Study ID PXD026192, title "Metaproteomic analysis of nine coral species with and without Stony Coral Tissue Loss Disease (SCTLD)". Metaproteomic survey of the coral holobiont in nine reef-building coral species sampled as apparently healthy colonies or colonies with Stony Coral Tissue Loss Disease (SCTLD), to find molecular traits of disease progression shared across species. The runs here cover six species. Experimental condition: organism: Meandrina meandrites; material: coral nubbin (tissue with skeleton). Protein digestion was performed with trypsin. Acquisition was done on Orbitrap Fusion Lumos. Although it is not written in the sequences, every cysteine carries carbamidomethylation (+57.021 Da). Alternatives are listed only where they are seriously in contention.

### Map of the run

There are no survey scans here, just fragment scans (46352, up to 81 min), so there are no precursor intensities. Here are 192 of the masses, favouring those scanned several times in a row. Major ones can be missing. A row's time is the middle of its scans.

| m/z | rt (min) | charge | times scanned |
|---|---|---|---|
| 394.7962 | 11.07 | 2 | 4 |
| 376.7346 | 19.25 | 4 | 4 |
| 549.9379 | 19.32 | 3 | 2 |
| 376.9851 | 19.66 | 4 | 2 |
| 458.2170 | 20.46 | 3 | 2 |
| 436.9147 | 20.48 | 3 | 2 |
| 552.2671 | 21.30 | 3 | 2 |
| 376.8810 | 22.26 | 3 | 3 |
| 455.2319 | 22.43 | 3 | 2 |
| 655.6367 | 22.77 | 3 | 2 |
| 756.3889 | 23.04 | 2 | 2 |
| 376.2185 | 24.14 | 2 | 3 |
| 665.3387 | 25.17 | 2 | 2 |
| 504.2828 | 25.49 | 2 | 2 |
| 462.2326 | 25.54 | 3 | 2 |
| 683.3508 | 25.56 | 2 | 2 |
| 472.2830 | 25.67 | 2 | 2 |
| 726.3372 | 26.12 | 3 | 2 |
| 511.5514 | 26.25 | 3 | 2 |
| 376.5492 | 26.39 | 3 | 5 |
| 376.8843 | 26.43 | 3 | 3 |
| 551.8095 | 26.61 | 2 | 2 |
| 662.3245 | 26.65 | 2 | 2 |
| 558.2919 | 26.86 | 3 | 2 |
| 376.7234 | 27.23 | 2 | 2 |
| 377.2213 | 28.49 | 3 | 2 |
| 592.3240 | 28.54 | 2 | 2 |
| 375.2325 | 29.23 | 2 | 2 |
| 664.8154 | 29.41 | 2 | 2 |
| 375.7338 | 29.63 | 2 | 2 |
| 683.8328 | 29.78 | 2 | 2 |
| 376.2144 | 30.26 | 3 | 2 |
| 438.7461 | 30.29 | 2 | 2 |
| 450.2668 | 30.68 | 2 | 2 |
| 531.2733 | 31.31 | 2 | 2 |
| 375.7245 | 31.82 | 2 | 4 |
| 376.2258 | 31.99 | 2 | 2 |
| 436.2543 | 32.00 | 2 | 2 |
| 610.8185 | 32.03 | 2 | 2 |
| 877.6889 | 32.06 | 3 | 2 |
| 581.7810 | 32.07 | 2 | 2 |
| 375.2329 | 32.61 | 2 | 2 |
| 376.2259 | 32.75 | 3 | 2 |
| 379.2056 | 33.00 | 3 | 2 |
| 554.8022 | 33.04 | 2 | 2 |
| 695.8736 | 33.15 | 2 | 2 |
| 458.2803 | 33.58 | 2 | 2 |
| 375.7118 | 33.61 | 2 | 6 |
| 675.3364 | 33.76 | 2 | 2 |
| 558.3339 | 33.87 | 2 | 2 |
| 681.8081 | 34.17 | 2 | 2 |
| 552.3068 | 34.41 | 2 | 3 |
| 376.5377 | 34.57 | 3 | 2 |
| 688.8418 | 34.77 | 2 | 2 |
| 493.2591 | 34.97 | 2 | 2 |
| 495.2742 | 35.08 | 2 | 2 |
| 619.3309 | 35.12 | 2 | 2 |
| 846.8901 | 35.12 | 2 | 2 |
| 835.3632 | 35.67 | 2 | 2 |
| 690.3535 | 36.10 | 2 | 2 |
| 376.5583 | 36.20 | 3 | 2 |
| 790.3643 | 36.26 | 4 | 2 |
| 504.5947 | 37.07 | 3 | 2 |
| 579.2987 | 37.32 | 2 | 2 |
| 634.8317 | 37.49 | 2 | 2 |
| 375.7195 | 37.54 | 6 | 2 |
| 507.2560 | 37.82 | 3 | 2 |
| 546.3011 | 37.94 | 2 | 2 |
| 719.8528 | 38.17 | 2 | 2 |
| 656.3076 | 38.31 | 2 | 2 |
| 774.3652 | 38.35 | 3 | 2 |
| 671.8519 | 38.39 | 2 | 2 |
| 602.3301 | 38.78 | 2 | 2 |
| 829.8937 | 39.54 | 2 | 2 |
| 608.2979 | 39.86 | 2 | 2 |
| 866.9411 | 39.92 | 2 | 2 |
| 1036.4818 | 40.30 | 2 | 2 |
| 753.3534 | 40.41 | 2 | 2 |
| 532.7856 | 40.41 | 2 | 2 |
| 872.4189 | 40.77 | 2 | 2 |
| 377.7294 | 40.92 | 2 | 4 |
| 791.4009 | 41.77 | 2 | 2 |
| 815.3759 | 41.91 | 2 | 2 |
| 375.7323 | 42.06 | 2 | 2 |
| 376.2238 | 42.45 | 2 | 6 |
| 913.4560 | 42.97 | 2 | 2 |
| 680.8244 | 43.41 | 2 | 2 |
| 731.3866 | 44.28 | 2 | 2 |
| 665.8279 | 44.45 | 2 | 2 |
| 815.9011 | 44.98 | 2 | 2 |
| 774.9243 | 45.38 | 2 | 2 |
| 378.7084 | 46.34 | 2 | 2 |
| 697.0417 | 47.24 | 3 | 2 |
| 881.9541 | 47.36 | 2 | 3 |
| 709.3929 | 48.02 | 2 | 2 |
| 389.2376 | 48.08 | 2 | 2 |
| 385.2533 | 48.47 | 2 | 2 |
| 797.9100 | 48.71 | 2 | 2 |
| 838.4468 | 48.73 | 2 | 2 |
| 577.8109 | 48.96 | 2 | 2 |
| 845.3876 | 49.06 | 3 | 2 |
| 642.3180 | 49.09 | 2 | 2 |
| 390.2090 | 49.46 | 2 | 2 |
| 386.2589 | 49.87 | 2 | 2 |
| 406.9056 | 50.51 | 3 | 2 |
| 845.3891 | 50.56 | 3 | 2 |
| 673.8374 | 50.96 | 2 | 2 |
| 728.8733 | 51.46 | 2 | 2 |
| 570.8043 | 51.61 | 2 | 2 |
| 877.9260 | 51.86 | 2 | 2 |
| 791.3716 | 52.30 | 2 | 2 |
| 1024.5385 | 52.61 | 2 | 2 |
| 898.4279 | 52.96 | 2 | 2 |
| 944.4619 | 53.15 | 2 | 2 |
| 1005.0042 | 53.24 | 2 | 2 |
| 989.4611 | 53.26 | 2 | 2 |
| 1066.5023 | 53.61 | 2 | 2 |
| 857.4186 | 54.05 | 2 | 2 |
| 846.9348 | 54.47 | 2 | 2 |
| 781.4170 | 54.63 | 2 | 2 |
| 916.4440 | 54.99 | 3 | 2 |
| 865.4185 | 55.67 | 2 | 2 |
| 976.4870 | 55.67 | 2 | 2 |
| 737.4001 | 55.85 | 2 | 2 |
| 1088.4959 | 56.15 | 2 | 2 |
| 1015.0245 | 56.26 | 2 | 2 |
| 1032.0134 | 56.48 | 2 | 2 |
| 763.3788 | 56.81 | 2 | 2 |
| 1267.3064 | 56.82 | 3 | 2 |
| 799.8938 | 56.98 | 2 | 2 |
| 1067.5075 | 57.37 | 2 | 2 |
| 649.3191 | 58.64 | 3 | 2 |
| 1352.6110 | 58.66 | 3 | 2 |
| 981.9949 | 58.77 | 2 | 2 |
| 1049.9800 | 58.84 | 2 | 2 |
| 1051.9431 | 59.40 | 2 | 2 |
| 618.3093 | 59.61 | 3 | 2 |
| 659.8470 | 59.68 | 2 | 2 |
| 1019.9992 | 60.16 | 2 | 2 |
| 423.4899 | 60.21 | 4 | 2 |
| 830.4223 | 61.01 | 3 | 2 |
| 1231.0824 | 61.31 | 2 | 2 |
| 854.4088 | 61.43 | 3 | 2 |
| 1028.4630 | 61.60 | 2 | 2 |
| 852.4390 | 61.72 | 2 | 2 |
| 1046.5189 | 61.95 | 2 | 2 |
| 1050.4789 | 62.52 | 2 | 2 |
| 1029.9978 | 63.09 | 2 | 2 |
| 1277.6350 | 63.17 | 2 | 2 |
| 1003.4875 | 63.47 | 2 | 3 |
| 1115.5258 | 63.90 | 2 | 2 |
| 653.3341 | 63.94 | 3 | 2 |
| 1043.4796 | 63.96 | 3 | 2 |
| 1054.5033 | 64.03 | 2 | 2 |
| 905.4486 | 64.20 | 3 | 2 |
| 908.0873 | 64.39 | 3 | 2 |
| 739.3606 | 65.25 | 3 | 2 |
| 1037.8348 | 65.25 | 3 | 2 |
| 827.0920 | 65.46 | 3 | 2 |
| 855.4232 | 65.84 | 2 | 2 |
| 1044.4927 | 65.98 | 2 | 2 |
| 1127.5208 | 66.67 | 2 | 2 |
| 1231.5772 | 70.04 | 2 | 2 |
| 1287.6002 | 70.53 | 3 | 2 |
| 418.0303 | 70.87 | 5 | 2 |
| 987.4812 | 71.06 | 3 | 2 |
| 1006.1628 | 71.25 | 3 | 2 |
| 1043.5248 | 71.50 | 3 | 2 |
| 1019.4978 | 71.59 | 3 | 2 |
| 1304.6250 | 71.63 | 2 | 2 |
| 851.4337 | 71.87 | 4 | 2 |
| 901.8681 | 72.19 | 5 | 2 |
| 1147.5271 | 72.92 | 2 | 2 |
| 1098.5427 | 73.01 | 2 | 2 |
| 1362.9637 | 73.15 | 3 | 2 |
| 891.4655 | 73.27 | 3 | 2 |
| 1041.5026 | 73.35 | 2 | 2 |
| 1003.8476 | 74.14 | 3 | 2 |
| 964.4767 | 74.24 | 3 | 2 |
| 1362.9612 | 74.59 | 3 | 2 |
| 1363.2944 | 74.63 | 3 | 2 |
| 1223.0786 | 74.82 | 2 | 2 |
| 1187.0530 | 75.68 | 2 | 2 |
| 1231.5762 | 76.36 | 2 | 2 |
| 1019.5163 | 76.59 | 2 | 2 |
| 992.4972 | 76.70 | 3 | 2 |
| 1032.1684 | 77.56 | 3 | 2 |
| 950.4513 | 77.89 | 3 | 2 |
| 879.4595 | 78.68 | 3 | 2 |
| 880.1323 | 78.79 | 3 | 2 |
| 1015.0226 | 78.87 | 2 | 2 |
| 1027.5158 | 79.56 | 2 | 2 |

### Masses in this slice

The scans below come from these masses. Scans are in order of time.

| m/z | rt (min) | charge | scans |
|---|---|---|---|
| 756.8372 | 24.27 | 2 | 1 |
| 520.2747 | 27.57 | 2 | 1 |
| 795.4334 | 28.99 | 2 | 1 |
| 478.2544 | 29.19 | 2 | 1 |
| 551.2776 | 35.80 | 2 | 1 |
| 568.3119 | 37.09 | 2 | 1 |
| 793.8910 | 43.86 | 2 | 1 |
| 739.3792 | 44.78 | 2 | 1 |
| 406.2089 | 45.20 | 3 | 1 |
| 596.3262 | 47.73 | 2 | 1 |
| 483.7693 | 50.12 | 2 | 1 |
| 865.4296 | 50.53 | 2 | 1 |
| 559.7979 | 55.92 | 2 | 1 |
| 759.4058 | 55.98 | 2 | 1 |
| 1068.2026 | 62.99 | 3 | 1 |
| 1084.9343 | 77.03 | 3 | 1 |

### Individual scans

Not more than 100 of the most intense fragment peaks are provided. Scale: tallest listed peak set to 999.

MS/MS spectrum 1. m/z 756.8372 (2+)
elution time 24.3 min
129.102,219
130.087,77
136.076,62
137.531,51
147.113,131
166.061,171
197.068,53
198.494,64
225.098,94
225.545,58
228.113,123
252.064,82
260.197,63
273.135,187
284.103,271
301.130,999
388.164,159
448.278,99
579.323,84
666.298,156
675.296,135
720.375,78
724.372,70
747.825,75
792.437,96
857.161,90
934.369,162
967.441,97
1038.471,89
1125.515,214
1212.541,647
Proposed peptides:
1. YHSSAAGDEM[Oxidation]TSLK (prob. 99%)
Annotation: y1 = 147.113; y2 = 260.197; y4 = 448.278; y9 = 967.441; y10 = 1038.471; y11 = 1125.515; y12 = 1212.541; b2 = 301.130; b3 = 388.164; y1-H2O = 129.102; y1-NH3 = 130.087; y13-H2O^2 = 666.298; a2 = 273.135; precursor-H2O^2 = 747.825; internal-HS = 225.098; immonium Y = 136.076

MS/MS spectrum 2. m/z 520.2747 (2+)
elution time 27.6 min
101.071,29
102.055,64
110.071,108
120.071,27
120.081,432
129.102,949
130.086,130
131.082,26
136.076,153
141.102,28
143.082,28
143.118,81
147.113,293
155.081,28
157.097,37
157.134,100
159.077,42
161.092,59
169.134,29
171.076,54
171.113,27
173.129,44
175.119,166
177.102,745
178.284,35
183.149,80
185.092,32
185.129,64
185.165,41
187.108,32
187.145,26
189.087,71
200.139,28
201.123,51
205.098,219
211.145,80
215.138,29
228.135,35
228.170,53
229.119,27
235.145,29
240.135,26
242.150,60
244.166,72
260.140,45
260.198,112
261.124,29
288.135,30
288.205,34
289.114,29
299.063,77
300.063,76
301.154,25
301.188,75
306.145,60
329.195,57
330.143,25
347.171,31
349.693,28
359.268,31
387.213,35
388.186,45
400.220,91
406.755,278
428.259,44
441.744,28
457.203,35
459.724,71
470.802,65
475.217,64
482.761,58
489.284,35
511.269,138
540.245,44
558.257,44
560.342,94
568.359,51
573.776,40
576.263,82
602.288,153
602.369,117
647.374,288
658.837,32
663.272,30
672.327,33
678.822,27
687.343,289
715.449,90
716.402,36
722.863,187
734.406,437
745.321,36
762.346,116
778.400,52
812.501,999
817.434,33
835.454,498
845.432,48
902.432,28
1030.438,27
Proposed peptides:
1. GFTSSSNVIK (prob. 99%)
Annotation: y1 = 147.113; y2 = 260.198; y3 = 359.268; y5 = 560.342; y6 = 647.374; y7 = 734.406; y8 = 835.454; b2 = 205.098; b3 = 306.145; y1-H2O = 129.102; y1-NH3 = 130.086; y7-H2O = 716.402; y9-H2O^2 = 482.761; b3-H2O = 288.135; b7-H2O = 663.272; b8-H2O = 762.346; a2 = 177.102; precursor-H2O^2 = 511.269; internal-SSN = 289.114; internal-SNV = 301.154; internal-SSNV = 388.186; immonium F = 120.081

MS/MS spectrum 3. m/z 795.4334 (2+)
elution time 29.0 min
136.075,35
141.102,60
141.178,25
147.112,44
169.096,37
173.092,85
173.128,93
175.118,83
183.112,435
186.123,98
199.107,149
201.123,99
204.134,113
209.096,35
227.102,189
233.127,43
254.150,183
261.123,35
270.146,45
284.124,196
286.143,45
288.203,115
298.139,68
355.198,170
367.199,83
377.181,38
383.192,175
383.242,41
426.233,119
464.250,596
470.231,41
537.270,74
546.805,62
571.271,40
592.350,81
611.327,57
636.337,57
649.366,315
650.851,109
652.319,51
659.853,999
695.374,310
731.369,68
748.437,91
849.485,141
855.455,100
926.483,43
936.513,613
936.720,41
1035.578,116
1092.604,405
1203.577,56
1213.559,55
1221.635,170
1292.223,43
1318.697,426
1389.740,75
Proposed peptides: unidentified

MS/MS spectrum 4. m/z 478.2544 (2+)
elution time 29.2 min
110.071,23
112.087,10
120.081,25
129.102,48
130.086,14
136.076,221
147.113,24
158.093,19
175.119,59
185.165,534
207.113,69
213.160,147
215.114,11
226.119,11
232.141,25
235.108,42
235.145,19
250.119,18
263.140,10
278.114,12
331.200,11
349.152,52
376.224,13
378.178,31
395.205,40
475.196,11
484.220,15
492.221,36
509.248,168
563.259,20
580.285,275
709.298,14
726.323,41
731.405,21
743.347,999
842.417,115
Proposed peptides:
1. LVYANYGR (prob. 99%)
Annotation: y1 = 175.119; y2 = 232.141; y3 = 395.205; y4 = 509.248; y5 = 580.285; y6 = 743.347; y7 = 842.417; b2 = 213.160; b3 = 376.224; y1-NH3 = 158.093; y2-NH3 = 215.114; y3-NH3 = 378.178; y4-NH3 = 492.221; y5-NH3 = 563.259; y6-NH3 = 726.323; a2 = 185.165; internal-YA-CO = 207.113; internal-YA = 235.108; internal-VY-CO = 235.145; internal-NY-CO = 250.119; internal-VY = 263.140; internal-NY = 278.114; internal-YAN = 349.152; immonium R-NH3 = 112.087; immonium Y = 136.076

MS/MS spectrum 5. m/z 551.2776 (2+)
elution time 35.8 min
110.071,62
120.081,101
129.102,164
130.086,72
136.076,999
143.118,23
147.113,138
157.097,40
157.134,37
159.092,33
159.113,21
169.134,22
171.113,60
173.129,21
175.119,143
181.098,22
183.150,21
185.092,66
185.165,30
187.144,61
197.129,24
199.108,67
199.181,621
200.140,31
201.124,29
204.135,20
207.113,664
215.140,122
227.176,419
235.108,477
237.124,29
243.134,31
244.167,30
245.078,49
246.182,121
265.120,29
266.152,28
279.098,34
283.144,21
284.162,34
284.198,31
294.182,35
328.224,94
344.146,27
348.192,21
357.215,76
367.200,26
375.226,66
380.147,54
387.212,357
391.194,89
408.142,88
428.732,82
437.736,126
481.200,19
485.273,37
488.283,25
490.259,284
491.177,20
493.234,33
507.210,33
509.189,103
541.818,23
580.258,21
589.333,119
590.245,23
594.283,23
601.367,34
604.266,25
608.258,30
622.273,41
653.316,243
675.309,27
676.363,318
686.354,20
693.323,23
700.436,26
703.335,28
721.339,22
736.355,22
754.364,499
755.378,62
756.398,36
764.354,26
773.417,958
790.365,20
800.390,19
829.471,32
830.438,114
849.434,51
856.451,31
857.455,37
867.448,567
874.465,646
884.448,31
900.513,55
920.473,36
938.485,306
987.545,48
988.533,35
Proposed peptides:
1. YALTYDEVK (prob. 99%)
Annotation: y1 = 147.113; y2 = 246.182; y3 = 375.226; y5 = 653.316; y6 = 754.364; y7 = 867.448; y8 = 938.485; b2 = 235.108; b3 = 348.192; y1-H2O = 129.102; y1-NH3 = 130.086; y3-H2O = 357.215; y6-H2O = 736.355; y7-H2O = 849.434; y8-H2O = 920.473; a2 = 207.113; internal-LT-CO = 187.144; internal-LT-H2O = 197.129; internal-LT = 215.140; internal-TY-CO = 237.124; internal-DE = 245.078; internal-TY = 265.120; internal-YD = 279.098; internal-DEV = 344.146; internal-TYD = 380.147; internal-YDE = 408.142; internal-LTYD = 493.234; internal-YDEV = 507.210; internal-TYDE = 509.189; immonium Y = 136.076
Probably mixed in: LITPSVVSER/2 at m/z 550.82, with y1 = 175.119; b2 = 227.176; b3 = 328.224; y3 = 391.194; y5 = 589.333; y6 = 676.363; y7 = 773.417; y8 = 874.465; y9 = 987.545

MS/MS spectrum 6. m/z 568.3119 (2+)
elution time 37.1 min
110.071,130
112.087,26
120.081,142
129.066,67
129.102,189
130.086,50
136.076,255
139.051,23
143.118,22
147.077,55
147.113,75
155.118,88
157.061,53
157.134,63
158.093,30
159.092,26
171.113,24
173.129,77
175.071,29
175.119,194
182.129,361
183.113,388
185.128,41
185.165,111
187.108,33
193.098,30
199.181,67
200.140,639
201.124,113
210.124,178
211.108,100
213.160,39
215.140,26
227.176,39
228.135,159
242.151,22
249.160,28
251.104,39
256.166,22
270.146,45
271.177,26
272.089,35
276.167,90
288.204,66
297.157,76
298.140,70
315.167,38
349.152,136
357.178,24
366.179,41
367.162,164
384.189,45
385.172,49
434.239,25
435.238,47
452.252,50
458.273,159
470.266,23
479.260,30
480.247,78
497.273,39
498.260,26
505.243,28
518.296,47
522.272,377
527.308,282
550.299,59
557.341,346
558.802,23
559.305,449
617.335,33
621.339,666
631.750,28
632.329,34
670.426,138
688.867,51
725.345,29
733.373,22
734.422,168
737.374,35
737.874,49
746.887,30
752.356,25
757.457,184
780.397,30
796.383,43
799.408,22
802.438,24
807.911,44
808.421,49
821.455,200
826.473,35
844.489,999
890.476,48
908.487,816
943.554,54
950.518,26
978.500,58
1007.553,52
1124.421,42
Proposed peptides:
1. QVSSIVSM[Oxidation]LR (prob. 99%)
Annotation: y1 = 175.119; y2 = 288.204; y3 = 435.238; y4 = 522.272; y5 = 621.339; y6 = 734.422; y7 = 821.455; y8 = 908.487; y9 = 1007.553; b2 = 228.135; b3 = 315.167; y1-NH3 = 158.093; y2-NH3 = 271.177; y4-CH4SO = 458.273; y4-NH3 = 505.243; y5-CH4SO = 557.341; y6-CH4SO = 670.426; y7-CH4SO = 757.457; y8-CH4SO = 844.489; y8-H2O = 890.476; y9-CH4SO = 943.554; b2-H2O = 210.124; b2-NH3 = 211.108; b3-H2O = 297.157; b3-NH3 = 298.140; b4-H2O = 384.189; b4-NH3 = 385.172; b5-H2O = 497.273; b5-NH3 = 498.260; a2 = 200.140; precursor-H2O^2 = 559.305; internal-SS-CO = 147.077; internal-SS-H2O = 157.061; internal-SI-CO = 173.129; internal-SS = 175.071; internal-SI-H2O = 183.113; internal-IV-CO = 185.165; internal-VS = 187.108; internal-SI = 201.124; internal-IV = 213.160; immonium R-NH3 = 112.087

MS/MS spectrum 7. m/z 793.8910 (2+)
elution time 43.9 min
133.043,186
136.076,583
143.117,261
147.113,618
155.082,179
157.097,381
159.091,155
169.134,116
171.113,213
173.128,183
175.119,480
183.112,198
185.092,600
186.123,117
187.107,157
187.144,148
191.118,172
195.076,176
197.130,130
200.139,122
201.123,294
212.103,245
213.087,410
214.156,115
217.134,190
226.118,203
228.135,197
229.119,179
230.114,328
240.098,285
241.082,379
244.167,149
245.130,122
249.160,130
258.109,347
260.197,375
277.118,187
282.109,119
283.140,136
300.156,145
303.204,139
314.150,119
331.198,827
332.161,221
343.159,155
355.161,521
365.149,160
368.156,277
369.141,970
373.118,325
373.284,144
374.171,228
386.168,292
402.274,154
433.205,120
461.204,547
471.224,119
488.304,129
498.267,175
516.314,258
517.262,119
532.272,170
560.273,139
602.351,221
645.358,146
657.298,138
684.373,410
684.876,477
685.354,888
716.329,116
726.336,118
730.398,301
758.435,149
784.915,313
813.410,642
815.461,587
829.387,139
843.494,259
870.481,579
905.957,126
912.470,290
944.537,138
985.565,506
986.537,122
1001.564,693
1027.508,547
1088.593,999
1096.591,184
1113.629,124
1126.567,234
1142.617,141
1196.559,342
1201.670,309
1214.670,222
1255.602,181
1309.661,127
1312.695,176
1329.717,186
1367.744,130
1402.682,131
Proposed peptides:
1. DPCTQGIGLENVGVK (prob. 90%)
Annotation: y1 = 147.113; y3 = 303.204; y4 = 402.274; y5 = 516.314; y6 = 645.358; y7 = 758.435; y8 = 815.461; y10 = 985.565; y11 = 1113.629; y12 = 1214.670; b2 = 213.087; b3 = 373.118; y11-NH3 = 1096.591; b2-H2O = 195.076; a2 = 185.092; immonium C(cam) = 133.043
Probably mixed in: QEQLSGTIQNDILK/2 at m/z 793.93, with b2 = 258.109; y2 = 260.197; y3 = 373.284; b3 = 386.168; y4 = 488.304; y5 = 602.351; y7 = 843.494; y8 = 944.537; y9 = 1001.564; y10 = 1088.593

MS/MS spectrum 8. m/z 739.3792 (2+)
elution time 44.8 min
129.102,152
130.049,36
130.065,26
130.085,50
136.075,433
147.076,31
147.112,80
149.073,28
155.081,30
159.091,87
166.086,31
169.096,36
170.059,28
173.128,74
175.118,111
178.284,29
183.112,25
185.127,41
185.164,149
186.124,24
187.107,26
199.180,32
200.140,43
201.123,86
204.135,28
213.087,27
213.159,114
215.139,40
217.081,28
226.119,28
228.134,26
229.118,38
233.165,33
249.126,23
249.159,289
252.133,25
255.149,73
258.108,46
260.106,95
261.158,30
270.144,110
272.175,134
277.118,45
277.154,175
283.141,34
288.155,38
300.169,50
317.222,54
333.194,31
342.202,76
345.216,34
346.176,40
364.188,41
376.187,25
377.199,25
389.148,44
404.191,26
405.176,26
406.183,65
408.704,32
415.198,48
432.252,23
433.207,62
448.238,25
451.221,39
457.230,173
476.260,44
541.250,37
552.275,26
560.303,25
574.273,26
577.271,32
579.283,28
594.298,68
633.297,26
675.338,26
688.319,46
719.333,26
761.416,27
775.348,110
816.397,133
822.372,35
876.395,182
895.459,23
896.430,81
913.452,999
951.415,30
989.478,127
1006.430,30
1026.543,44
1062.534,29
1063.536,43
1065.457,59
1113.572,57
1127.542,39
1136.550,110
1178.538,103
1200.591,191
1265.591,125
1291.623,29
Proposed peptides:
1. LVEFLTSFHNDR (prob. 99%)
Annotation: y1 = 175.118; y3 = 404.191; y4 = 541.250; y5 = 688.319; y6 = 775.348; y7 = 876.395; y8 = 989.478; y9 = 1136.550; y10 = 1265.591; y10^2 = 633.297; b2 = 213.159; b3 = 342.202; a2 = 185.164

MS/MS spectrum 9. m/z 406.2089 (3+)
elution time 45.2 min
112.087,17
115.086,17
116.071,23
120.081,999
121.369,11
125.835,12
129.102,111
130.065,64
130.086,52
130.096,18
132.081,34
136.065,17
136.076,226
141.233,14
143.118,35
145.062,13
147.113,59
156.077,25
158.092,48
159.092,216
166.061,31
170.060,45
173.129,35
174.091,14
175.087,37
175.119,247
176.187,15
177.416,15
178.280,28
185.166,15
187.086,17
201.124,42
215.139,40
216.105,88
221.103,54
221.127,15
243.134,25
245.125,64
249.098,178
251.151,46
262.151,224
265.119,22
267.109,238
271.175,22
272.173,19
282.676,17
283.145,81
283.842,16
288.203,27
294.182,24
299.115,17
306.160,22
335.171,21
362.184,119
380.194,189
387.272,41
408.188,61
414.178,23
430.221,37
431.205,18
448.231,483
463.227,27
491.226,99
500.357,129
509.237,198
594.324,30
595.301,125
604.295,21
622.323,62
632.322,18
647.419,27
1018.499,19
Proposed peptides:
1. EHLELFWSR (prob. 98%)
Annotation: y1 = 175.119; y2 = 262.151; y3 = 448.231; y4 = 595.301; b2 = 267.109; b3 = 380.194; b4 = 509.237; b5 = 622.323; y1-NH3 = 158.092; y2-NH3 = 245.125; y3-H2O = 430.221; y3-NH3 = 431.205; y3-NH3^2 = 216.105; b2-H2O = 249.098; b3-H2O = 362.184; b4-H2O = 491.226; a5 = 594.324; internal-LE-CO = 215.139; internal-LE = 243.134; internal-HL = 251.151; immonium R-NH3 = 112.087; immonium F = 120.081; immonium W = 159.092

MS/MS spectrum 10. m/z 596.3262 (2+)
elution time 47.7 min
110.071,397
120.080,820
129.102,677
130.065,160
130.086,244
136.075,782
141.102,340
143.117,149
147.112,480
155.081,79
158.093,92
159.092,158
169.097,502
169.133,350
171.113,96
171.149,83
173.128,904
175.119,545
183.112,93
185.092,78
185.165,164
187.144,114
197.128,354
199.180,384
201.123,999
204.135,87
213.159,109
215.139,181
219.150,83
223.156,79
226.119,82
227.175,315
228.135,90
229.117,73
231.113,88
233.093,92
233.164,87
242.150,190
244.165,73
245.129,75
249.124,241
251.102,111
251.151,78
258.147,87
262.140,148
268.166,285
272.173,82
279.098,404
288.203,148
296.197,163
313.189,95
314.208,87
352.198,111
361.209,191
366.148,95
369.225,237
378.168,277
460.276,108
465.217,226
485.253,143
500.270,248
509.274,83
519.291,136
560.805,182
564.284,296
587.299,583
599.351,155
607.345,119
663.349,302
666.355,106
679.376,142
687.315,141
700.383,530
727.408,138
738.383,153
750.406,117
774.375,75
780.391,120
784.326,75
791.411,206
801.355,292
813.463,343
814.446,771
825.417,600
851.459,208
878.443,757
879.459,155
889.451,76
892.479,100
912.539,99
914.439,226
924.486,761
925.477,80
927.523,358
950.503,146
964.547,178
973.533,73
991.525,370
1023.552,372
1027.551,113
Proposed peptides:
1. APVVSMFVVDK (prob. 99%)
Annotation: y1 = 147.112; y2 = 262.140; y3 = 361.209; y4 = 460.276; y5 = 607.345; y6 = 738.383; y7 = 825.417; y8 = 924.486; y9 = 1023.552; y10^2 = 560.805; b2 = 169.097; b3 = 268.166; y1-H2O = 129.102; y1-NH3 = 130.086; a2 = 141.102; internal-PVV = 296.197; internal-SMF = 366.148; internal-VSMF = 465.217; immonium F = 120.080
Probably mixed in: LLLTAAVAAGYK/2 at m/z 595.86, with b2 = 227.175; y5 = 509.274; y7 = 679.376; y9 = 851.459; y10 = 964.547

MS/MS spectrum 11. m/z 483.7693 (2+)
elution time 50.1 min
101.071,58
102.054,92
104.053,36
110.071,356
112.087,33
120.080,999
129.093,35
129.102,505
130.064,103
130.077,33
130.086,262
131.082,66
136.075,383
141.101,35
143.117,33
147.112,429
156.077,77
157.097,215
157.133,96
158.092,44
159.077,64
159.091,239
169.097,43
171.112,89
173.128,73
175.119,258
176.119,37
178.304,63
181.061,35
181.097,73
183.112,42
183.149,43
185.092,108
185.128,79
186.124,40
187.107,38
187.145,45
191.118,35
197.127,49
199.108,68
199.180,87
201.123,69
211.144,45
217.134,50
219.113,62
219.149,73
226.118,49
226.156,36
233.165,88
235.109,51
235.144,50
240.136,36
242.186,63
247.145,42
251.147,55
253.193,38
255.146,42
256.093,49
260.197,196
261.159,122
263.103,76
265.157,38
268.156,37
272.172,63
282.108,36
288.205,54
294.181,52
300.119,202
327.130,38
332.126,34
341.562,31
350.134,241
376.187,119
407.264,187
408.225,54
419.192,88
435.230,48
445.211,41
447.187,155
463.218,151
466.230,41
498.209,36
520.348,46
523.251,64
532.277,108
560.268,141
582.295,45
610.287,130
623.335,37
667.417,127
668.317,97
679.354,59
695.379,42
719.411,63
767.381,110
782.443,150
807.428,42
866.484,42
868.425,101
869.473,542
Proposed peptides:
1. PSDFLFLK (prob. 99%)
Annotation: y1 = 147.112; y2 = 260.197; y3 = 407.264; y4 = 520.348; y5 = 667.417; y6 = 782.443; y7 = 869.473; b2 = 185.092; b3 = 300.119; b4 = 447.187; b5 = 560.268; y1-H2O = 129.102; y1-NH3 = 130.086; y2-H2O = 242.186; b3-H2O = 282.108; a2 = 157.097; a4 = 419.192; a5 = 532.277; internal-SDF-H2O = 332.126; internal-SDF = 350.134; internal-DFL = 376.187; internal-FLF = 408.225; internal-SDFL = 463.218; internal-DFLF = 523.251; immonium F = 120.080

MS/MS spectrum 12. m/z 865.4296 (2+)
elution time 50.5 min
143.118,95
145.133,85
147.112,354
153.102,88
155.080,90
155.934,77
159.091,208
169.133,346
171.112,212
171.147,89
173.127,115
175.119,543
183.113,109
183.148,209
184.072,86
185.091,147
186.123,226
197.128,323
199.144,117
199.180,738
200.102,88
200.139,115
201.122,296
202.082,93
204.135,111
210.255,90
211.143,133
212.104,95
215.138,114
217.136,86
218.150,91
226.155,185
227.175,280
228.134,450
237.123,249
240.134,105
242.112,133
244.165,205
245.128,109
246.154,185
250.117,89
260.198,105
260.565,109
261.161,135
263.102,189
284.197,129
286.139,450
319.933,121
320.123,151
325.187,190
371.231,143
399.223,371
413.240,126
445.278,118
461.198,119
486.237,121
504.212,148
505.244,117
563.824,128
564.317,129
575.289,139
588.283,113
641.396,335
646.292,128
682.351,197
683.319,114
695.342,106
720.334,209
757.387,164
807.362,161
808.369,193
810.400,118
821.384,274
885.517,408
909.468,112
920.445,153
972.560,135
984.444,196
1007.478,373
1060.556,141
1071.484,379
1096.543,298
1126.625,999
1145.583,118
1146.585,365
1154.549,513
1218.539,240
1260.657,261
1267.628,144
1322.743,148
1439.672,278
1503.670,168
Proposed peptides:
1. IIGDIFSYTSQNM[Oxidation]PK (prob. 99%)
Annotation: y1 = 147.112; y2 = 244.165; y4 = 505.244; y6 = 720.334; y7 = 821.384; y8 = 984.444; y9 = 1071.484; y10 = 1218.539; y13 = 1503.670; b2 = 227.175; b3 = 284.197; b4 = 399.223; b8 = 909.468; y2-H2O = 226.155; y7-CH4SO = 757.387; y8-CH4SO = 920.445; y9-CH4SO = 1007.478; y10-CH4SO = 1154.549; y11-CH4SO = 1267.628; y13-CH4SO = 1439.672; a2 = 199.180; a4 = 371.231; internal-IGD = 286.139

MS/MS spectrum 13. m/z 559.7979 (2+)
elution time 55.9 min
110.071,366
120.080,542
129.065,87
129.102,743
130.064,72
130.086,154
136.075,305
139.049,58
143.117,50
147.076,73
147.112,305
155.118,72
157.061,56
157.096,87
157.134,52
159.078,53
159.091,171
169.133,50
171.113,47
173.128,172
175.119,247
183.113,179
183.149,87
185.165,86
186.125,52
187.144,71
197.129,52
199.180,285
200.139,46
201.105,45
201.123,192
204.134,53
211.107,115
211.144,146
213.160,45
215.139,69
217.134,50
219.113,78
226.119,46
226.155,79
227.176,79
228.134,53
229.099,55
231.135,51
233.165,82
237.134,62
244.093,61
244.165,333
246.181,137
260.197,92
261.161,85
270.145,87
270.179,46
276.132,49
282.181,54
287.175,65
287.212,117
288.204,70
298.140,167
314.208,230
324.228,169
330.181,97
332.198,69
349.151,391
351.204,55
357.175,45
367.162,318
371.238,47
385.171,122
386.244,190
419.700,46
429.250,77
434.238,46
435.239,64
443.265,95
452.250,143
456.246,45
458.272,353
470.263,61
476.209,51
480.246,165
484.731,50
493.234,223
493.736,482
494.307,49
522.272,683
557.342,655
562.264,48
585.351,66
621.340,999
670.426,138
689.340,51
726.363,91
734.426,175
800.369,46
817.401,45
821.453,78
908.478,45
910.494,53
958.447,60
Relative to scan 6, the neutral mass is about 17.03 Da lighter. Recurring here: scan 6's y1, y2, y3, y4, y5, y6, y7 and y8. Shifted by that mass: scan 6's b2 to 211.107, b3 to 298.140.
Proposed peptides:
1. [Gln->pyro-Glu]-QVSSIVSM[Oxidation]LR (prob. 99%)
Annotation: y1 = 175.119; y2 = 288.204; y3 = 435.239; y4 = 522.272; y5 = 621.340; y6 = 734.426; y7 = 821.453; y8 = 908.478; b2 = 211.107; b3 = 298.140; b4 = 385.171; y3-CH4SO = 371.238; y4-CH4SO = 458.272; y5-CH4SO = 557.342; y6-CH4SO = 670.426; b4-H2O = 367.162; b5-H2O = 480.246; a2 = 183.113; a3 = 270.145; a4 = 357.175

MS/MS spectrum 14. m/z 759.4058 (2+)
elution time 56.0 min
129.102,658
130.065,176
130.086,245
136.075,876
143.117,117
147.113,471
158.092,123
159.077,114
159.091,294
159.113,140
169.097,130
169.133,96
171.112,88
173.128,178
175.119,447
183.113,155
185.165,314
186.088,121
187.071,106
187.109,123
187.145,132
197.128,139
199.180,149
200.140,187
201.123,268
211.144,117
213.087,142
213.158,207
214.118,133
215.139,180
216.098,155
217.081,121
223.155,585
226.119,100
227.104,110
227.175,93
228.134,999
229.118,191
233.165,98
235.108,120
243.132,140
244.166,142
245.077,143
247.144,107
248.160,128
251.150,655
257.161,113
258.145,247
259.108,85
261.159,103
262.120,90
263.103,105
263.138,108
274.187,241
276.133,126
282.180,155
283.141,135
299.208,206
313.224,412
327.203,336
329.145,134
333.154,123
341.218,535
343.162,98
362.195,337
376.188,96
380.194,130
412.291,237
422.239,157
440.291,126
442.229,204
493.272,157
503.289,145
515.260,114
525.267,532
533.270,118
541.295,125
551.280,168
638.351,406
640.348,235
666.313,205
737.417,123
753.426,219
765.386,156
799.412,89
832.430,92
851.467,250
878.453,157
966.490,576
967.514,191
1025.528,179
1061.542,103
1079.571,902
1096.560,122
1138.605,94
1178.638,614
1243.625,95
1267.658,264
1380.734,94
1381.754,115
Proposed peptides:
1. HLELFLVDEFQK (prob. 99%)
Annotation: y1 = 147.113; y3 = 422.239; y4 = 551.280; y5 = 666.313; y6 = 765.386; y7 = 878.453; y8 = 1025.528; y9 = 1138.605; y10 = 1267.658; y11 = 1380.734; b2 = 251.150; b3 = 380.194; b4 = 493.272; b5 = 640.348; b6 = 753.426; b8 = 967.514; b9 = 1096.560; b10 = 1243.625; y1-H2O = 129.102; y1-NH3 = 130.086; y2-H2O = 257.161; y2-NH3 = 258.145; y4-H2O = 533.270; a2 = 223.155

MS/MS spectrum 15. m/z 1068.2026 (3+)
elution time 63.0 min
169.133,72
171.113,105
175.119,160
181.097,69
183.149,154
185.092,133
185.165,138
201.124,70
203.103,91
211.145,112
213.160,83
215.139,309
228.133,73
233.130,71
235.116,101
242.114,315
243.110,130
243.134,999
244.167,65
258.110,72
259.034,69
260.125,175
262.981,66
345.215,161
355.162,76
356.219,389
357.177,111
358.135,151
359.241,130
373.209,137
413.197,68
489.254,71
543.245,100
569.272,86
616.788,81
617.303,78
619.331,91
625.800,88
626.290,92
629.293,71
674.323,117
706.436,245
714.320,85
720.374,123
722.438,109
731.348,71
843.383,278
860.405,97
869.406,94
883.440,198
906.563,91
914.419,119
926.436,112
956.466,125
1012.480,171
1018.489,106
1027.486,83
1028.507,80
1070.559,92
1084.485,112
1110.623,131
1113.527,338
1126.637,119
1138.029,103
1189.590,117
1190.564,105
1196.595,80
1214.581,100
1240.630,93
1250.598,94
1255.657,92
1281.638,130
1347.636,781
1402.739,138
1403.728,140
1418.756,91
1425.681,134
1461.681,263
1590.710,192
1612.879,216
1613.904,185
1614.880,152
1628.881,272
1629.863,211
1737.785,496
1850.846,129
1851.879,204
Proposed peptides:
1. LELVNQDVQEALIFENPHTEYTMEALR (prob. 99%)
Annotation: y1 = 175.119; y3 = 359.241; y5 = 619.331; y6 = 720.374; y7 = 883.440; y8 = 1012.480; y9 = 1113.527; y10 = 1250.598; y10^2 = 625.800; y11 = 1347.636; y11^2 = 674.323; y12 = 1461.681; y12^2 = 731.348; y13 = 1590.710; y14 = 1737.785; y14^2 = 869.406; y15 = 1850.846; b2 = 243.134; b3 = 356.219; b14 = 1612.879; y10-H2O^2 = 616.788; y14-H2O^2 = 860.405; y19-NH3^2 = 1138.029; a2 = 215.139; internal-LV-CO = 185.165; internal-LV = 213.160; internal-VQ = 228.133; internal-NQ = 243.110; internal-QE = 258.110; internal-VQE = 357.177; internal-NQD = 358.135

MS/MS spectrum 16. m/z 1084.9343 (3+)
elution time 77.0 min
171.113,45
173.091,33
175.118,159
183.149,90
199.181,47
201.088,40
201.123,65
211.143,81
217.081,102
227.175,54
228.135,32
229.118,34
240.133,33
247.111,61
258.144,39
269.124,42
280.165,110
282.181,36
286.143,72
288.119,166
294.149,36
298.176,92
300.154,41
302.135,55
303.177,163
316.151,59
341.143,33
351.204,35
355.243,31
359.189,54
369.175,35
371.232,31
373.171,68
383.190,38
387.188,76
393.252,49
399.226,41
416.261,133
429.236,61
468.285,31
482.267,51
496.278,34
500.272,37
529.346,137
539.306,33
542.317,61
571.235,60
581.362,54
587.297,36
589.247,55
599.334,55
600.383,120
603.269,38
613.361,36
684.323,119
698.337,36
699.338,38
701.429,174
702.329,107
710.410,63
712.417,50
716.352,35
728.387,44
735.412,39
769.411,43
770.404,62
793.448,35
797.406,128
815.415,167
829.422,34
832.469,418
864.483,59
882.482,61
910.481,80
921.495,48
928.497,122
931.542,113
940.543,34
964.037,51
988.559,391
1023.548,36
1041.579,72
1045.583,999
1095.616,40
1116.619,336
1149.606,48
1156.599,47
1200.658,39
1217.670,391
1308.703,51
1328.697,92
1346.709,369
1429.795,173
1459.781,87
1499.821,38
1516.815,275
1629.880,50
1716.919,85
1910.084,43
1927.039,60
Proposed peptides:
1. SEAVSDLLLLDVAPLSLGIETAGGVMTALIQR (prob. 99%)
Annotation: y1 = 175.118; y2 = 303.177; y3 = 416.261; y4 = 529.346; y5 = 600.383; y6 = 701.429; y7 = 832.469; y8 = 931.542; y9 = 988.559; y10 = 1045.583; y11 = 1116.619; y12 = 1217.670; y13 = 1346.709; y14 = 1459.781; y15 = 1516.815; y17 = 1716.919; y19^2 = 964.037; b2 = 217.081; b3 = 288.119; b4 = 387.188; b6 = 589.247; b7 = 702.329; b8 = 815.415; b9 = 928.497; b10 = 1041.579; b11 = 1156.599; y13-H2O = 1328.697; b4-H2O = 369.175; b6-H2O = 571.235; b7-H2O = 684.323; b8-H2O = 797.406; b9-H2O = 910.481; b13-H2O = 1308.703; a4 = 359.189; internal-AV = 171.113; internal-TA = 173.091; internal-PL-CO = 183.149; internal-LL-CO = 199.181; internal-EA = 201.088; internal-LS = 201.123; internal-PL = 211.143; internal-LL = 227.175; internal-DL = 229.118; internal-AVS-H2O = 240.133; internal-AVS = 258.144; internal-PLS-H2O = 280.165; internal-APL = 282.181; internal-PLS = 298.176; internal-EAV = 300.154; internal-VSD = 302.135; internal-SDL = 316.151; internal-AVSD = 373.171; internal-DVAP = 383.190; internal-LDVA = 399.226; internal-SDLL = 429.236; internal-PLSLGI = 581.362

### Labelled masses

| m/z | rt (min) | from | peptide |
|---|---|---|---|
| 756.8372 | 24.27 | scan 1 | YHSSAAGDEM[Oxidation]TSLK |
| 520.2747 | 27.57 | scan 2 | GFTSSSNVIK |
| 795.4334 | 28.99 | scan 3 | unknown |
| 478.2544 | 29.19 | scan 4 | LVYANYGR |
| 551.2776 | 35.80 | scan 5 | YALTYDEVK |
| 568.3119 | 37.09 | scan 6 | QVSSIVSM[Oxidation]LR |
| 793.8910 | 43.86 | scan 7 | DPCTQGIGLENVGVK |
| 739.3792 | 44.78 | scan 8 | LVEFLTSFHNDR |
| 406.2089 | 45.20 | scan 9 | EHLELFWSR |
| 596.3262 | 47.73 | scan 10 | APVVSMFVVDK |
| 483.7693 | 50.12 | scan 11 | PSDFLFLK |
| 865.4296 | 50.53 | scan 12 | IIGDIFSYTSQNM[Oxidation]PK |
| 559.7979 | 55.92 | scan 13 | [Gln->pyro-Glu]-QVSSIVSM[Oxidation]LR |
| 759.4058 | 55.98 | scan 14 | HLELFLVDEFQK |
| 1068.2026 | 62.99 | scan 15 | LELVNQDVQEALIFENPHTEYTMEALR |
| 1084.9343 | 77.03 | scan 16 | SEAVSDLLLLDVAPLSLGIETAGGVMTALIQR |